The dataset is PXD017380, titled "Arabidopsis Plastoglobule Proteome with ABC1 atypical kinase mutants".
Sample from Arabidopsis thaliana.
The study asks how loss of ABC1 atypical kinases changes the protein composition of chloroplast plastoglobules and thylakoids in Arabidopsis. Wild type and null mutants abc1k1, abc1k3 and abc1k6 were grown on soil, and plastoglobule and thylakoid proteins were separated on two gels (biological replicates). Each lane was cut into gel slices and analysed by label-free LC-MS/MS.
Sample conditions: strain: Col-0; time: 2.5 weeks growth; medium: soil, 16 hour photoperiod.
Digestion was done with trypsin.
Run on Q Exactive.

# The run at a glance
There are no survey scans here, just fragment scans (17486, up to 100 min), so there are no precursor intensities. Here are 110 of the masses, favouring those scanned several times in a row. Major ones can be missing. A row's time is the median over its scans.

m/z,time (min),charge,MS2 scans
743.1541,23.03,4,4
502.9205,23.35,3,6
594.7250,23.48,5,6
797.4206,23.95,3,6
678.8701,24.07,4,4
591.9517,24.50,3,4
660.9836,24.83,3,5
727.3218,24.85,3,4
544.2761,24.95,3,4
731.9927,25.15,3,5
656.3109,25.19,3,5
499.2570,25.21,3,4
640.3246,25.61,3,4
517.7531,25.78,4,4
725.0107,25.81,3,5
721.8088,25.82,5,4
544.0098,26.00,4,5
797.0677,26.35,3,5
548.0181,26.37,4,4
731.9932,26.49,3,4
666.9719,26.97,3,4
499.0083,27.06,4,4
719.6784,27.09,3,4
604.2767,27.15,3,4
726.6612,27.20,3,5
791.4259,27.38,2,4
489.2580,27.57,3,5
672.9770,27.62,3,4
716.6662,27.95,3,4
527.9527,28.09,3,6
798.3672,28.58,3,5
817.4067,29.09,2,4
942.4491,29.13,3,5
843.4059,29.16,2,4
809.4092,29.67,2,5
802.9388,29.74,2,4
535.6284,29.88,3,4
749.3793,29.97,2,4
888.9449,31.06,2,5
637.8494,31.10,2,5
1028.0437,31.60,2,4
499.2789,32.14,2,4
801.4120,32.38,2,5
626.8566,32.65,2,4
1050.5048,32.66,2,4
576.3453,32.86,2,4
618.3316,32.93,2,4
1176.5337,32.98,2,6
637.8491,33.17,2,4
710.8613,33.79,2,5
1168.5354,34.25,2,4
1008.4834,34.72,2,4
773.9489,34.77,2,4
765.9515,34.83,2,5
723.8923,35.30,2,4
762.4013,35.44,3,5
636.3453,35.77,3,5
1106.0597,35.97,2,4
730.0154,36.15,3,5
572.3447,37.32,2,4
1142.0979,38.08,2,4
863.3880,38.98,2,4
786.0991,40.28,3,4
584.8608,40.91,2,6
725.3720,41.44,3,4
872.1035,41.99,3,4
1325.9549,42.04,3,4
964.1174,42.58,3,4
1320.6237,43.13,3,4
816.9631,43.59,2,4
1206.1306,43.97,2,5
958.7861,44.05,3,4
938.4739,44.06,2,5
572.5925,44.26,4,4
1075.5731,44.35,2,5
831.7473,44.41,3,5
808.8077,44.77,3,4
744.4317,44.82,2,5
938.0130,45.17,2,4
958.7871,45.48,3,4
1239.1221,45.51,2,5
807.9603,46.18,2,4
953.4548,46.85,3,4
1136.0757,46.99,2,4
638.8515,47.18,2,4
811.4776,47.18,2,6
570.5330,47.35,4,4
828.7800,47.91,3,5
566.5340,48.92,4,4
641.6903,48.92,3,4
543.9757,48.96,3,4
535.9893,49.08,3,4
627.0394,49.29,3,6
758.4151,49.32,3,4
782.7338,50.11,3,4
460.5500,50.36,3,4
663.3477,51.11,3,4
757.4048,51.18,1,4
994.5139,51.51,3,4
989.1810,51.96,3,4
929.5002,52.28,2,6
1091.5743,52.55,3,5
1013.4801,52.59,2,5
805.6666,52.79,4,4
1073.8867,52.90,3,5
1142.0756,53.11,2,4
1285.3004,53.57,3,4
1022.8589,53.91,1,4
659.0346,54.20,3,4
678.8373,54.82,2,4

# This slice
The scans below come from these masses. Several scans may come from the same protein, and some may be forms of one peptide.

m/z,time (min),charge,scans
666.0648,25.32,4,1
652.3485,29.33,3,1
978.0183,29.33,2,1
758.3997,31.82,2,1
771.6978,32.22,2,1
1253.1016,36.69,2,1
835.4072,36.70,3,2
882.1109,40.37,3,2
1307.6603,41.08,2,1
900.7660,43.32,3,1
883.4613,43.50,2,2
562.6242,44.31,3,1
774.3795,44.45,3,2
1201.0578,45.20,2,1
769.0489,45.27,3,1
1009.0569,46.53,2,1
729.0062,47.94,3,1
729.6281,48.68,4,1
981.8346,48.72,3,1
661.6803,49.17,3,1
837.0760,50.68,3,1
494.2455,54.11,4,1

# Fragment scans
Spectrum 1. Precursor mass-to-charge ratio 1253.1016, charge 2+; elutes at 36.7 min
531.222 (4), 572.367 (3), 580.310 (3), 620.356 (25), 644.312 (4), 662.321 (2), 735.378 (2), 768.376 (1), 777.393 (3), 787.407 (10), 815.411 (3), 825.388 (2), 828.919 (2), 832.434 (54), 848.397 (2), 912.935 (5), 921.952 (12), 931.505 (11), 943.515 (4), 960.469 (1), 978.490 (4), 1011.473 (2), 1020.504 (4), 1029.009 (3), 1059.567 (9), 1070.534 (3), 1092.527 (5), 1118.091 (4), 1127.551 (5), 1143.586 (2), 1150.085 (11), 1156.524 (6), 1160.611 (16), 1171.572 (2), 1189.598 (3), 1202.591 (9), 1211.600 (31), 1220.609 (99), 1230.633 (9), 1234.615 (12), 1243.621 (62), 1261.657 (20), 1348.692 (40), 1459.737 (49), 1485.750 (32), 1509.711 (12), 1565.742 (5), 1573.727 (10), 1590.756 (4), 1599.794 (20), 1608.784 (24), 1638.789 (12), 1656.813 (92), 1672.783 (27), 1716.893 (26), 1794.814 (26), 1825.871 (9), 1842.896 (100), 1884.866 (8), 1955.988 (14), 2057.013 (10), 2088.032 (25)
Candidate peptides:
  VSNM[+15.9949]TIWGNHSTTQVPDFLNAR isolated at M+1 90%
Protein: Malate dehydrogenase [NADP], chloroplastic (At5g58330, Q8H1E2)
Annotation:
b5-H2O 531.222
y5 620.356
b6-H2O 644.312
b6 662.321
y6 735.378
y7-NH3 815.411
y15++ 828.919
y7 832.434
b7 848.397
y16++ 921.952
y8 931.505
y17++ 978.490
y18-NH3++ 1020.504
y18++ 1029.009
y9 1059.567
b10-CH4SO 1092.527
y10-NH3 1143.586
b10 1156.524
y10 1160.611
prec-CH4SO++ 1220.609
y11 1261.657
y12 1348.692
y13 1485.750
b14-CH4SO 1509.711
b14 1573.727
y14 1599.794
b15-CH4SO 1608.784
y15-H2O 1638.789
y15 1656.813
b15 1672.783
y16-NH3 1825.871
y16 1842.896
b17 1884.866
y17 1955.988
y18 2057.013

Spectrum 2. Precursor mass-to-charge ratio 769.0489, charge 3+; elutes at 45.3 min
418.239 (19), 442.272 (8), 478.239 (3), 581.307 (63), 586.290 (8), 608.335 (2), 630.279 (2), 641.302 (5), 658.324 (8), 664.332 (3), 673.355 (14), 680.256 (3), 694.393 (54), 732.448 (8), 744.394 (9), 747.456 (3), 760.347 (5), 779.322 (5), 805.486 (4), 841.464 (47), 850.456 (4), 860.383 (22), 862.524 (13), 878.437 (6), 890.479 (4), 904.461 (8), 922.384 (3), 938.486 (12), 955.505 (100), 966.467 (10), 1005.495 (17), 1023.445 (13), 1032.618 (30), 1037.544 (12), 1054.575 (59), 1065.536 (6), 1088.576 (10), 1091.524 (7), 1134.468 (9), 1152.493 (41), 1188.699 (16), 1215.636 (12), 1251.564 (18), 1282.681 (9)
Candidate peptides:
  VMLENASDYEVVNFLYATAR 99%
Protein: Phospholipase A1-IIdelta (At2g42690, Q9SJI7)
Annotation:
y4 418.239
y5 581.307
b6-NH3 641.302
b6 658.324
y6 694.393
y7 841.464
b8 860.383
y8-NH3 938.486
y8 955.505
b9 1023.445
y9-NH3 1037.544
y9 1054.575
b10-H2O 1134.468
b10 1152.493
b11 1251.564
y11 1282.681

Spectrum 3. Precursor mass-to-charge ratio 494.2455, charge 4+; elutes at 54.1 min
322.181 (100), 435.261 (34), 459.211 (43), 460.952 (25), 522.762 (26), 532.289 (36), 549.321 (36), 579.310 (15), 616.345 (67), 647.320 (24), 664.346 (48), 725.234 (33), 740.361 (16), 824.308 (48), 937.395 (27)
Candidate peptides:
  DVNEQDVLLFIDNIFR + an aluminium ion in place of three protons (+23.958 Da) (site open) 40%
Protein: ATP synthase subunit beta, chloroplastic (atpB, P19366), if the peptide is right
Annotation:
y2 322.181
y4-NH3 532.289
y4 549.321
y5-NH3 647.320
y5 664.346
b6 725.234
b7 824.308
b8 937.395

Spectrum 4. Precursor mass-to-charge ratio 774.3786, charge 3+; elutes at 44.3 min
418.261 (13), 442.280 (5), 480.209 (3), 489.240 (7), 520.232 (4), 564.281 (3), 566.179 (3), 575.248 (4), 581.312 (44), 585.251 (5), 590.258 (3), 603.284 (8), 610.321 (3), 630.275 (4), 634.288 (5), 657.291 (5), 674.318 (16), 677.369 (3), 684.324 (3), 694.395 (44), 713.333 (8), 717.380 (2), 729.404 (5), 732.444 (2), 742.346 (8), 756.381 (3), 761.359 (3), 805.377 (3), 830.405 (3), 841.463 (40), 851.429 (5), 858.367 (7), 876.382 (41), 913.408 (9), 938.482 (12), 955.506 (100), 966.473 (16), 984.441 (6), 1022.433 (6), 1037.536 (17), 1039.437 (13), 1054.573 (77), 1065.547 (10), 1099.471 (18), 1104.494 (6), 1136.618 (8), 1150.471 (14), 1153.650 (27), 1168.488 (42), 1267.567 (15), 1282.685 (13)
Compared with scan 2, the neutral mass is about 15.99 Da heavier. Recurring here: scan 2's y5, y6, y7, y8, y9 and y11. Shifted by that mass: scan 2's b6 to 674.318, b8 to 876.382, b9 to 1039.437, b10 to 1168.488, b11 to 1267.567.
Candidate peptides:
  VM[+15.9949]LENASDYEVVNFLYATAR 99%
Protein: Phospholipase A1-IIdelta (At2g42690, Q9SJI7)
Annotation:
b4 489.240
y5-NH3 564.281
y5 581.312
b5 603.284
b6-CH4SO 610.321
b6-NH3 657.291
b6 674.318
y6-NH3 677.369
y6 694.395
b7 761.359
y7 841.463
b8-H2O 858.367
b8 876.382
y8-NH3 938.482
y8 955.506
y9-NH3 1037.536
b9 1039.437
y9 1054.573
b10-CH4SO 1104.494
y10-NH3 1136.618
b10-H2O 1150.471
y10 1153.650
b10 1168.488
b11 1267.567
y11 1282.685

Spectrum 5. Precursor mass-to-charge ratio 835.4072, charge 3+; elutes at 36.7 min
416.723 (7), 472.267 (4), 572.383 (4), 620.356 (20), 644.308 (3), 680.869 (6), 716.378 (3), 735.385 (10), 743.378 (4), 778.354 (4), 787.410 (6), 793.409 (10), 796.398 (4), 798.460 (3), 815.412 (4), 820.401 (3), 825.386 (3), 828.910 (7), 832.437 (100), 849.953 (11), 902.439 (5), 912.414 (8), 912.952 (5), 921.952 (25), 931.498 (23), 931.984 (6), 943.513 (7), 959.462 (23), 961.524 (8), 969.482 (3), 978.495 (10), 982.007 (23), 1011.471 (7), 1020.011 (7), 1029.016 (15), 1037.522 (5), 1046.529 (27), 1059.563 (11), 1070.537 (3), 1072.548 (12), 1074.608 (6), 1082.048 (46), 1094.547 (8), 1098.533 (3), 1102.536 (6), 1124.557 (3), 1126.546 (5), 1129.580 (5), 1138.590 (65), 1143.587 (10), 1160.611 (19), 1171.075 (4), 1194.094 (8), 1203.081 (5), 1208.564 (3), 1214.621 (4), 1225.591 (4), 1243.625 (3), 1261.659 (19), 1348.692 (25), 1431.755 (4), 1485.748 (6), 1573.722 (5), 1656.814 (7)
Candidate peptides:
  VSNM[+15.9949]TIWGNHSTTQVPDFLNAR 99%
Protein: Malate dehydrogenase [NADP], chloroplastic (At5g58330, Q8H1E2)
Annotation:
y7++ 416.723
y5 620.356
b6-H2O 644.308
y6 735.385
y13++ 743.378
b14-H2O++ 778.354
y7-NH3 815.412
y15-NH3++ 820.401
y15++ 828.910
y7 832.437
y16-H2O++ 912.952
y16++ 921.952
y8 931.498
y17-H2O++ 969.482
y17++ 978.495
y18-H2O++ 1020.011
y18++ 1029.016
y9 1059.563
y19-CH4SO++ 1070.537
y19++ 1102.536
y10-NH3 1143.587
y10 1160.611
y21-CH4SO++ 1171.075
y21++ 1203.081
y11 1261.659
y12 1348.692
y13 1485.748
b14 1573.722
y15 1656.814
Probably mixed in: RVQLAETYLSQAALGDANADAIGR, charge 3, m/z 835.10; its peaks: y8 787.410, y9 902.439, y10 959.462, y11 1072.548, y13 1214.621

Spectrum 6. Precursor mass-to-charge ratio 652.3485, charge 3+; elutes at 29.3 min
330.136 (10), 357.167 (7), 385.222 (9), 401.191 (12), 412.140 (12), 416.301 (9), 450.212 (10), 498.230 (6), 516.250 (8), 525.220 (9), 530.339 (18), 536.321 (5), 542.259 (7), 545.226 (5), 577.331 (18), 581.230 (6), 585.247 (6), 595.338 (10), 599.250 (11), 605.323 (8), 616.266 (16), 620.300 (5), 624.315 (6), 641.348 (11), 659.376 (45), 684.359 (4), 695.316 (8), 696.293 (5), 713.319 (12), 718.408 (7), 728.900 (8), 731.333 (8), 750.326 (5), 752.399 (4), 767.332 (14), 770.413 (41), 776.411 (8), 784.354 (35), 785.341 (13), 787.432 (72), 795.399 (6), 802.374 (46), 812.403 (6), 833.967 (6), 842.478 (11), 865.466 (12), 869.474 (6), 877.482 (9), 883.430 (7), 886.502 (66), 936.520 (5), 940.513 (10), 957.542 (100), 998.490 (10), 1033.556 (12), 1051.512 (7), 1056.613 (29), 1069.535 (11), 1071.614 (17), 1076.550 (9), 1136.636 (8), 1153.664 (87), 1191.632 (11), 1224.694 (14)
Candidate peptides:
  SVSQNSQAPVAVQENGLVK 99%
Protein: Malate dehydrogenase [NADP], chloroplastic (At5g58330, Q8H1E2)
Annotation:
y7-H2O++ 385.222
b5-H2O 498.230
b5 516.250
y5 530.339
y11++ 577.331
y6 659.376
b7-H2O 713.319
b7 731.333
y7-NH3 770.413
b8-H2O 784.354
b8-NH3 785.341
y7 787.432
b8 802.374
y8-NH3 869.474
y8 886.502
y9-NH3 940.513
y9 957.542
b10 998.490
b11-H2O 1051.512
y10 1056.613
b11 1069.535
y11-NH3 1136.636
y11 1153.664
y12 1224.694

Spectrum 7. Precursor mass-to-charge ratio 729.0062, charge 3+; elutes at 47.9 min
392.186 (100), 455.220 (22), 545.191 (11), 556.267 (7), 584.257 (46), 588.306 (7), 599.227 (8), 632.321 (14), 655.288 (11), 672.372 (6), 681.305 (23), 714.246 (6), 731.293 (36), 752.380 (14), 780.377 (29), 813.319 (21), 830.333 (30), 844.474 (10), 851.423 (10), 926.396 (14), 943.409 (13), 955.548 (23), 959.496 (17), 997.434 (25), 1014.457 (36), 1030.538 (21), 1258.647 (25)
Candidate peptides:
  NEDGEWVLAPVEEEPVPEF 90%
Protein: Phospholipase A1-IIdelta (At2g42690, Q9SJI7)
Annotation:
y3 392.186
b5 545.191
internal-PVEEE 584.257
y5 588.306
b6-NH3 714.246
b7-NH3 813.319
b7 830.333
b8-NH3 926.396
b8 943.409
b9-NH3 997.434
b9 1014.457

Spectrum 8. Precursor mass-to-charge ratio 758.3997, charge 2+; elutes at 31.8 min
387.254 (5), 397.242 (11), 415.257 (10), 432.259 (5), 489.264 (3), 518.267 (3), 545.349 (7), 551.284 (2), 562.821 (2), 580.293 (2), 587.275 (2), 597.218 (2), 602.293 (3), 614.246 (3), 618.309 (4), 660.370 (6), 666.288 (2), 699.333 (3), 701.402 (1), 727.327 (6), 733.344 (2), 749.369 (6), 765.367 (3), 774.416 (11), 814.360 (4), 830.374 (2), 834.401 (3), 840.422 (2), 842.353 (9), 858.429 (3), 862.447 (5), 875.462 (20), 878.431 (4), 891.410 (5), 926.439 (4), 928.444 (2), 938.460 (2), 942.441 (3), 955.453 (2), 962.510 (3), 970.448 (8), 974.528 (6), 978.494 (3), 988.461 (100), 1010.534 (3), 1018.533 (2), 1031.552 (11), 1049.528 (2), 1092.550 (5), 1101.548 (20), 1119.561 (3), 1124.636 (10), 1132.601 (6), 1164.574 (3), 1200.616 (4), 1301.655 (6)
Candidate peptides:
  ITTVIPGTDENIDK 99%
Protein: Acetolactate synthase small subunit 2, chloroplastic (AHASS2, Q9FFF4)
Annotation:
b4-H2O 397.242
b4 415.257
y4 489.264
y10++ 551.284
internal-PGTDEN 614.246
y5 618.309
y6 733.344
y7 834.401
y8 891.410
y9-H2O 970.448
y9 988.461
y10 1101.548
y11 1200.616
y12 1301.655

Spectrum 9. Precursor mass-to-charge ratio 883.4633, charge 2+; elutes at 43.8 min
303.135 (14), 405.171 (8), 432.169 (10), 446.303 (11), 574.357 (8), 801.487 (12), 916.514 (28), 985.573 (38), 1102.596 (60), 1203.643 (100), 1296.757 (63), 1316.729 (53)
Candidate peptides:
  TNSFLTWDNLQSVLK 99%
Protein: Isocitrate dehydrogenase [NAD] catalytic subunit 6, mitochondrial (IDH6, Q8LG77)
Annotation:
b3 303.135
y4 446.303
y5 574.357
y7 801.487
y8 916.514
y9 1102.596
y10 1203.643
y11 1316.729

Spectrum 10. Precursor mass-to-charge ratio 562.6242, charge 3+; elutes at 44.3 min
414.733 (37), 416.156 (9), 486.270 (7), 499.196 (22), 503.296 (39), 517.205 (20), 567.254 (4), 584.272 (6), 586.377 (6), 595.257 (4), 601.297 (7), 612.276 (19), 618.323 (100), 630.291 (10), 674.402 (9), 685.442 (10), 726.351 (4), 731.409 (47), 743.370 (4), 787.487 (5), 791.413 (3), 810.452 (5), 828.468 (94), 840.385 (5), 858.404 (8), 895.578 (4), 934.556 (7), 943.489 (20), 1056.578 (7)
Candidate peptides:
  NWDTILDPLDQSLR 99%
Protein: Phospholipase A1-IIdelta (At2g42690, Q9SJI7)
Annotation:
y7++ 414.733
b3 416.156
y4-NH3 486.270
b4-H2O 499.196
y4 503.296
b4 517.205
y5-NH3 601.297
b5-H2O 612.276
y5 618.323
b5 630.291
b6-NH3 726.351
y6 731.409
b6 743.370
y7-H2O 810.452
y7 828.468
b7-H2O 840.385
b7 858.404
y8 943.489
y9 1056.578

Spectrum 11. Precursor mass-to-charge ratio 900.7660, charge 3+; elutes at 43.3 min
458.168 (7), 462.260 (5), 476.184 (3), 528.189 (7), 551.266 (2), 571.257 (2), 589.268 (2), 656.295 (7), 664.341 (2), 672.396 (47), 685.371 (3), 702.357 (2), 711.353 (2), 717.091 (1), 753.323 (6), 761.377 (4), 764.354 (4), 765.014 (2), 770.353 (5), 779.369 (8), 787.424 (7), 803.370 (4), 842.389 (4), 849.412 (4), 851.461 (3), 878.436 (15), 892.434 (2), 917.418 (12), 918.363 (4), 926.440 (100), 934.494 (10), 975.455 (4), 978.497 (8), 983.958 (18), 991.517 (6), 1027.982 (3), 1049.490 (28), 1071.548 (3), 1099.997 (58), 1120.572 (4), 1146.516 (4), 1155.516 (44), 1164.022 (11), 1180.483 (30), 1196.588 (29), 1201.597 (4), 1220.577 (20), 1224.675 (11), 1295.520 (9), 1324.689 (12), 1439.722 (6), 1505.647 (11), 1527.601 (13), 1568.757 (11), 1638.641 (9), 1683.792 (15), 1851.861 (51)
Candidate peptides:
  LFIQTMDPADEDKFDFDPLDVTK 99%
Protein: Catalase-3 (CAT3, Q42547)
Annotation:
y4 462.260
internal-QTMD 476.184
internal-PADEDK 656.295
y6 672.396
y12-H2O++ 711.353
y7 787.424
y14++ 842.389
b7 849.412
y16++ 926.440
y8 934.494
y17-NH3++ 975.455
y17++ 983.958
y18++ 1049.490
y19++ 1099.997
y20-NH3++ 1155.516
y20++ 1164.022
y10 1196.588
y21++ 1220.577
y11 1324.689
y12 1439.722
y13 1568.757
y14 1683.792
y16 1851.861

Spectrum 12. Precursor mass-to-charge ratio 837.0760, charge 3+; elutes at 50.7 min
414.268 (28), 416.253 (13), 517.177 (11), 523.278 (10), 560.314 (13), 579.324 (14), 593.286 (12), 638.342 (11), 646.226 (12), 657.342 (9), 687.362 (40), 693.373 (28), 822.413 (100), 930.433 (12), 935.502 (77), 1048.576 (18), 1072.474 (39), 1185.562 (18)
Candidate peptides:
  LIAEEEEEEIEM[+15.9949]LLENYLQR 90%
Protein: Magnesium transporter MRS2-11, chloroplastic (MRS2-11, Q058N4)
Annotation:
internal-EEEE 517.177
y4 579.324
y5 693.373
y6 822.413
y7 935.502
y8 1048.576
b9 1072.474
b10 1185.562

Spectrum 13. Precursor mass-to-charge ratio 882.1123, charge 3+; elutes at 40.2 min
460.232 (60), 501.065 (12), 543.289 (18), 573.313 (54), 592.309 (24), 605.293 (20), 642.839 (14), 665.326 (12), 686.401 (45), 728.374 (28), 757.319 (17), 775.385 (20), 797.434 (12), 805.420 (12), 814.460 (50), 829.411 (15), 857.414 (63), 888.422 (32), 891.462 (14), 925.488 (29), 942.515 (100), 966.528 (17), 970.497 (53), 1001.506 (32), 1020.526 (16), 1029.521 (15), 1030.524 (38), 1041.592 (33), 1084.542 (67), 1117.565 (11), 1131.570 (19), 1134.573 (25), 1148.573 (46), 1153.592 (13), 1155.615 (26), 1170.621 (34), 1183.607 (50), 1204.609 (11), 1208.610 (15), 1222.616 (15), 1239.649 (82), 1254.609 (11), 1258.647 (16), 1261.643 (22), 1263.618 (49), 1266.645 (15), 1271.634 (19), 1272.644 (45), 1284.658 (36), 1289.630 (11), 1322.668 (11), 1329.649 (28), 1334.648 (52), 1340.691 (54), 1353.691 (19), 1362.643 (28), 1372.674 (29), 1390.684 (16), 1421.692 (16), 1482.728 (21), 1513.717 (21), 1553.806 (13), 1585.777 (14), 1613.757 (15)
Candidate peptides: unidentified

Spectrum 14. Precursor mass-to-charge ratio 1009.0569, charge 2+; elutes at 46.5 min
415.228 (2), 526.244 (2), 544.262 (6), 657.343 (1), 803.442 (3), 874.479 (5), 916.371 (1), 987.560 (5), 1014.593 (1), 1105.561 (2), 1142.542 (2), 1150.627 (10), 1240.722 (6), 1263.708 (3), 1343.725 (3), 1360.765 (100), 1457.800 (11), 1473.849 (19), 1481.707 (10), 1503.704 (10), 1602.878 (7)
Candidate peptides:
  EITAELPIYLANSLNSLR 90%
Protein: Threonine synthase 1, chloroplastic (TS1, Q9S7B5)
Annotation:
b5 544.262
b6 657.343
y7 803.442
y8 874.479
y9 987.560
y10 1150.627
y11 1263.708
y12-NH3 1343.725
y12 1360.765
y13 1473.849
y14 1602.878

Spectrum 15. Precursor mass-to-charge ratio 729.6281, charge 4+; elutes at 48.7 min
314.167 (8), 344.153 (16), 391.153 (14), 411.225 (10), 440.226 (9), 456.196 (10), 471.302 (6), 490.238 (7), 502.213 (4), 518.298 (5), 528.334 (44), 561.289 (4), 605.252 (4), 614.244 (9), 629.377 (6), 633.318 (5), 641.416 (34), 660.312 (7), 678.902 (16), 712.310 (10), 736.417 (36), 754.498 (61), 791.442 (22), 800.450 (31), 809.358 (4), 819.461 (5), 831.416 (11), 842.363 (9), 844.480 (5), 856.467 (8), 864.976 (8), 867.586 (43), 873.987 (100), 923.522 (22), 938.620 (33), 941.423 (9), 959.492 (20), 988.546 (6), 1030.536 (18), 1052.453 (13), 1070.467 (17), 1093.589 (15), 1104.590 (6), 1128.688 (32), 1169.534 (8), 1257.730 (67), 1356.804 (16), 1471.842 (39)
Candidate peptides:
  EVDIGTDPNEVFQDVEW[+3.9949]AILIGAKPR 90%
Protein: Malate dehydrogenase [NADP], chloroplastic (At5g58330, Q8H1E2)
Annotation:
y4 471.302
y5 528.334
y11++ 629.377
y6 641.416
y12++ 678.902
b7-H2O 712.310
y13++ 736.417
y7 754.498
y14-H2O++ 791.442
y14++ 800.450
b8-H2O 809.358
y15-H2O++ 864.976
y8 867.586
y15++ 873.987
y16++ 923.522
y9 938.620
b9 941.423
b10-H2O 1052.453
b10 1070.467
y19++ 1093.589
y10 1128.688
b11 1169.534
y11 1257.730
y12 1356.804
y13 1471.842

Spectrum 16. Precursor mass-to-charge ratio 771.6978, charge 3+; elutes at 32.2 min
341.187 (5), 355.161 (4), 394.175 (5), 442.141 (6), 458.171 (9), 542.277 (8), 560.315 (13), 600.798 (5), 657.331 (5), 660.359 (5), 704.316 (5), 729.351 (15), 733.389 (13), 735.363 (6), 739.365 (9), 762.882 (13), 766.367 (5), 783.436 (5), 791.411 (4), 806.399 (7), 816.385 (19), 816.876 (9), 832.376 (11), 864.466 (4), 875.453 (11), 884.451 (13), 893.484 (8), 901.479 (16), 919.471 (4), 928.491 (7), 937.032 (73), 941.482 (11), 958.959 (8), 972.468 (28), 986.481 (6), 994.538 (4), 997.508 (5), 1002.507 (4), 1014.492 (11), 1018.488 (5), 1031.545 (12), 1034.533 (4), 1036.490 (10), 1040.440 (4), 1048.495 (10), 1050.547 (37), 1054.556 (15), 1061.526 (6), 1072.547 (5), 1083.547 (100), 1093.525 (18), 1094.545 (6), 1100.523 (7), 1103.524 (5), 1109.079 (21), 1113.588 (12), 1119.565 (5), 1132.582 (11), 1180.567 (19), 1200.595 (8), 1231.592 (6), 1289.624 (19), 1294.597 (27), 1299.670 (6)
Candidate peptides: unknown

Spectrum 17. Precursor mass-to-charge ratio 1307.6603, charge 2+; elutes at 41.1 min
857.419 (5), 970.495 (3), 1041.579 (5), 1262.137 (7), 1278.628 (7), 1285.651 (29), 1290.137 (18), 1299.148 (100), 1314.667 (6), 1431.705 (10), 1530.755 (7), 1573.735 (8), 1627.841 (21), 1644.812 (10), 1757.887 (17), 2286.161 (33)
Candidate peptides:
  GRDTLGQEINVTC[+57.0215]EVQQLLGNNR 90%
Protein: ATP synthase subunit beta, chloroplastic (atpB, P19366)
Annotation:
b8 857.419
b9 970.495
y9 1041.579
prec-NH3++ 1299.148
y12 1431.705
y13 1530.755
b14 1573.735
y14 1644.812
y15 1757.887
y20 2286.161

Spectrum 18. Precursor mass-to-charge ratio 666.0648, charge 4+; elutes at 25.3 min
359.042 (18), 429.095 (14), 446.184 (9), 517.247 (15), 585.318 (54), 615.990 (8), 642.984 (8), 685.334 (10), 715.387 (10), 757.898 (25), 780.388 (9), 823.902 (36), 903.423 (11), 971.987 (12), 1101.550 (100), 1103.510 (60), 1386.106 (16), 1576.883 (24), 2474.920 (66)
Candidate peptides:
  DSPGYQAPAQSDQSKPQYQPQQGR 60%
Protein: F17A9.19 protein (F17A9.19, Q9M8Z6), if the peptide is right
Annotation:
internal-PQYQ 517.247
y5 585.318
y13++ 780.388
y14++ 823.902
y17++ 971.987
y9 1101.550

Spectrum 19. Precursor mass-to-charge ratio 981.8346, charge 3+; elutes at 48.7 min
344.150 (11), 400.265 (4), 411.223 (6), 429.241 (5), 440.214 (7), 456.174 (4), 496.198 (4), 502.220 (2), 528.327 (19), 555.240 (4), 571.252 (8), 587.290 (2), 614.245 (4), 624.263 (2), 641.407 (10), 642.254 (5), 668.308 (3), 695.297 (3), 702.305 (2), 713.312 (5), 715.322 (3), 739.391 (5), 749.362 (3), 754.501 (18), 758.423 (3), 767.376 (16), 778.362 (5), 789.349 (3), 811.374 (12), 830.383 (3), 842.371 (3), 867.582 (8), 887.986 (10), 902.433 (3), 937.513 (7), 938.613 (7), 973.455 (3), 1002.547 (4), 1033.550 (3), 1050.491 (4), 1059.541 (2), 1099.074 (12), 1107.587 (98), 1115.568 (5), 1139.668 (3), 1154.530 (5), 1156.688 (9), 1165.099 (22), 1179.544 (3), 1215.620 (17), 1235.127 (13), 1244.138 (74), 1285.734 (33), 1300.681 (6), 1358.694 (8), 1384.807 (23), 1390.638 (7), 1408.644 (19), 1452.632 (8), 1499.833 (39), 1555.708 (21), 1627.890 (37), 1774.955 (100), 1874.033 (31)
Compared with scan 15, this peptide measures about 28.00 Da heavier. Shared peaks include scan 15's y5, y6, y7, y8 and y9. Moved by the same mass, divided by the ion's charge: that scan's y10 to 1156.688, y11 to 1285.734, y12 to 1384.807, y13 to 1499.833, y15++ to 887.986.
Candidate peptides:
  EVDIGTDPNEVFQDVEW[+31.9898]AILIGAKPR 90%
Protein: Malate dehydrogenase [NADP], chloroplastic (At5g58330, Q8H1E2)
Annotation:
b3 344.150
y3 400.265
internal-PNEV 440.214
internal-DPNE 456.174
y5 528.327
internal-PNEVF 587.290
y6 641.407
y7 754.501
y8 867.582
y15++ 887.986
y16++ 937.513
y9 938.613
y19-NH3++ 1099.074
y19++ 1107.587
y10-NH3 1139.668
y10 1156.688
y20++ 1165.099
y21++ 1215.620
y22-H2O++ 1235.127
y22++ 1244.138
y11 1285.734
y23++ 1300.681
y12 1384.807
y13 1499.833
y14 1627.890
y15 1774.955
y16 1874.033

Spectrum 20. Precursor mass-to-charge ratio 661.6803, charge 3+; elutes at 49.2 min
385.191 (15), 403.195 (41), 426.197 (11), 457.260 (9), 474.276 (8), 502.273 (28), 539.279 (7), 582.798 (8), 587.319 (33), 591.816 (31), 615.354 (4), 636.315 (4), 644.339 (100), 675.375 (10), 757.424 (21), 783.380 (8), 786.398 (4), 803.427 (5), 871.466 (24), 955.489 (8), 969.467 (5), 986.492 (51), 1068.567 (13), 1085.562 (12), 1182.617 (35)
Candidate peptides:
  [+27.9949]-IFNVLGEPVDNLGPVDTR 85%
Protein: ATP synthase subunit beta, chloroplastic (atpB, P19366)
Annotation:
b3-H2O 385.191
b3 403.195
internal-PVDN 426.197
a4 474.276
b4 502.273
y5 587.319
y11++ 591.816
b5 615.354
y6 644.339
y7 757.424
y8 871.466
y9-NH3 969.467
y9 986.492
y10 1085.562
y11 1182.617

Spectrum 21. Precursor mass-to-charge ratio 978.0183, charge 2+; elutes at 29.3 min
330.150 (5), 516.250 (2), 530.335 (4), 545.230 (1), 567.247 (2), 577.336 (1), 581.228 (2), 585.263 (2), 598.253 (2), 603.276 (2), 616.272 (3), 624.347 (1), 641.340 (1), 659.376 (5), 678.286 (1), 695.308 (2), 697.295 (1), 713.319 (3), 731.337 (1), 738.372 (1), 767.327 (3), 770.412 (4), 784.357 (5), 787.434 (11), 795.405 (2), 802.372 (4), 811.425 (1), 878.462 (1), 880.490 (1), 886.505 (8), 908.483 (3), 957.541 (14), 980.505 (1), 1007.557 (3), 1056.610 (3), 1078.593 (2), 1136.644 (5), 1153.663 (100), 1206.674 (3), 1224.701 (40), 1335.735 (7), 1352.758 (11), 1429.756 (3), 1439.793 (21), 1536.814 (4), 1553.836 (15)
Same neutral mass as scan 6, at another charge and at about the same time. The peaks in common include scan 6's y6, y7, y8, y9, y10, y11, y11++ and y12.
Candidate peptides:
  SVSQNSQAPVAVQENGLVK 99%
Protein: Malate dehydrogenase [NADP], chloroplastic (At5g58330, Q8H1E2)
Annotation:
y5 530.335
y11++ 577.336
b6-H2O 585.263
b6 603.276
y6 659.376
b7-H2O 713.319
b7 731.337
y7-NH3 770.412
b8-H2O 784.357
y7 787.434
b8 802.372
y8 886.505
y9 957.541
y10 1056.610
y11-NH3 1136.644
y11 1153.663
y12 1224.701
y13-NH3 1335.735
y13 1352.758
y14 1439.793
y15-NH3 1536.814
y15 1553.836

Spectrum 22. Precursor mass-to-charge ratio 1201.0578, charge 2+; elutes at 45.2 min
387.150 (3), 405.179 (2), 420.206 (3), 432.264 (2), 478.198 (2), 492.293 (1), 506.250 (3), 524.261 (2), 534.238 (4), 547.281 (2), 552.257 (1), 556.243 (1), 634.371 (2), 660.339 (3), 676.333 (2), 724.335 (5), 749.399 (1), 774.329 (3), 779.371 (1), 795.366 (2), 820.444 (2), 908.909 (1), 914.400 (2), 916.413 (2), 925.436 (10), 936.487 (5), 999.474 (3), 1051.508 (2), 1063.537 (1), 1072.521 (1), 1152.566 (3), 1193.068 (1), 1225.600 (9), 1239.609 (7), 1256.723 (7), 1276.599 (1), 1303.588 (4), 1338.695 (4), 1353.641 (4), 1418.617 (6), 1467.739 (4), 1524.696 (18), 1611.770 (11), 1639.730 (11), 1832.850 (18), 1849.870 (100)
Candidate peptides:
  GLM[+15.9949]SFPLDGNNSTDFIEDWVK 99%
Protein: Beta carbonic anhydrase 1, chloroplastic (BCA1, P27140) (or a close relative)
Annotation:
b4 405.179
y3 432.264
b5-H2O 534.238
y4 547.281
b5 552.257
y5 676.333
b9-H2O 916.413
y16++ 925.436
y7 936.487
y8 1051.508
y9 1152.566
y10 1239.609
y11 1353.641
y13 1524.696
y14 1639.730
y16-NH3 1832.850
y16 1849.870

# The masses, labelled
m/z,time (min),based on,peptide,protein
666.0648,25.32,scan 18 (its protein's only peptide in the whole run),DSPGYQAPAQSDQSKPQYQPQQGR (uncertain),"F17A9.19, if the peptide is right (rests on one peptide)"
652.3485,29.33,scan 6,SVSQNSQAPVAVQENGLVK,At5g58330
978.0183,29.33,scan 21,SVSQNSQAPVAVQENGLVK,At5g58330
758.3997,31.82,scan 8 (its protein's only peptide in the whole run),ITTVIPGTDENIDK,AHASS2 (rests on one peptide)
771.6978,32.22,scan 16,unknown,-
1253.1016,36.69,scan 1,VSNM[+15.9949]TIWGNHSTTQVPDFLNAR isolated at M+1,At5g58330
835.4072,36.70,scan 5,VSNM[+15.9949]TIWGNHSTTQVPDFLNAR,At5g58330
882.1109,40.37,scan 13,unknown,-
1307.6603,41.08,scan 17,GRDTLGQEINVTC[+57.0215]EVQQLLGNNR,atpB
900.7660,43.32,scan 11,LFIQTMDPADEDKFDFDPLDVTK,CAT3
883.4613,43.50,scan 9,TNSFLTWDNLQSVLK,IDH6
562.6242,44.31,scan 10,NWDTILDPLDQSLR,At2g42690
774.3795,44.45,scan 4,VM[+15.9949]LENASDYEVVNFLYATAR,At2g42690
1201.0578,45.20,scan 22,GLM[+15.9949]SFPLDGNNSTDFIEDWVK,BCA1 (or a close relative)
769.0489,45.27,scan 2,VMLENASDYEVVNFLYATAR,At2g42690
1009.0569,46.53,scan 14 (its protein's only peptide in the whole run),EITAELPIYLANSLNSLR,TS1 (rests on one peptide)
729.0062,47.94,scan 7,NEDGEWVLAPVEEEPVPEF,At2g42690
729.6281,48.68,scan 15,EVDIGTDPNEVFQDVEW[+3.9949]AILIGAKPR,At5g58330
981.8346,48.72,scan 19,EVDIGTDPNEVFQDVEW[+31.9898]AILIGAKPR,At5g58330
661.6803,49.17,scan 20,[+27.9949]-IFNVLGEPVDNLGPVDTR,atpB
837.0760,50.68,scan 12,LIAEEEEEEIEM[+15.9949]LLENYLQR,MRS2-11
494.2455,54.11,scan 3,"DVNEQDVLLFIDNIFR plus an aluminium ion in place of three protons (+23.958 Da), site not determined (only a guess)","atpB, if the peptide is right"

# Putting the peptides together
- Scans 1, 5, 6, 15, 19 and 21: 3 peptides of Malate dehydrogenase [NADP], chloroplastic (At5g58330, Q8H1E2). These scans cover residues 54-72, 162-187 and 273-294 of its 443 residues.
- Scans 2, 4, 7 and 10: 3 peptides of Phospholipase A1-IIdelta (At2g42690, Q9SJI7). These scans cover residues 16-29, 69-88 and 394-412 of its 412 residues.
- Scans 17 and 20: 2 peptides of ATP synthase subunit beta, chloroplastic (atpB, P19366). These scans cover residues 51-73 and 110-127 of its 498 residues. Scan 3 may belong here too.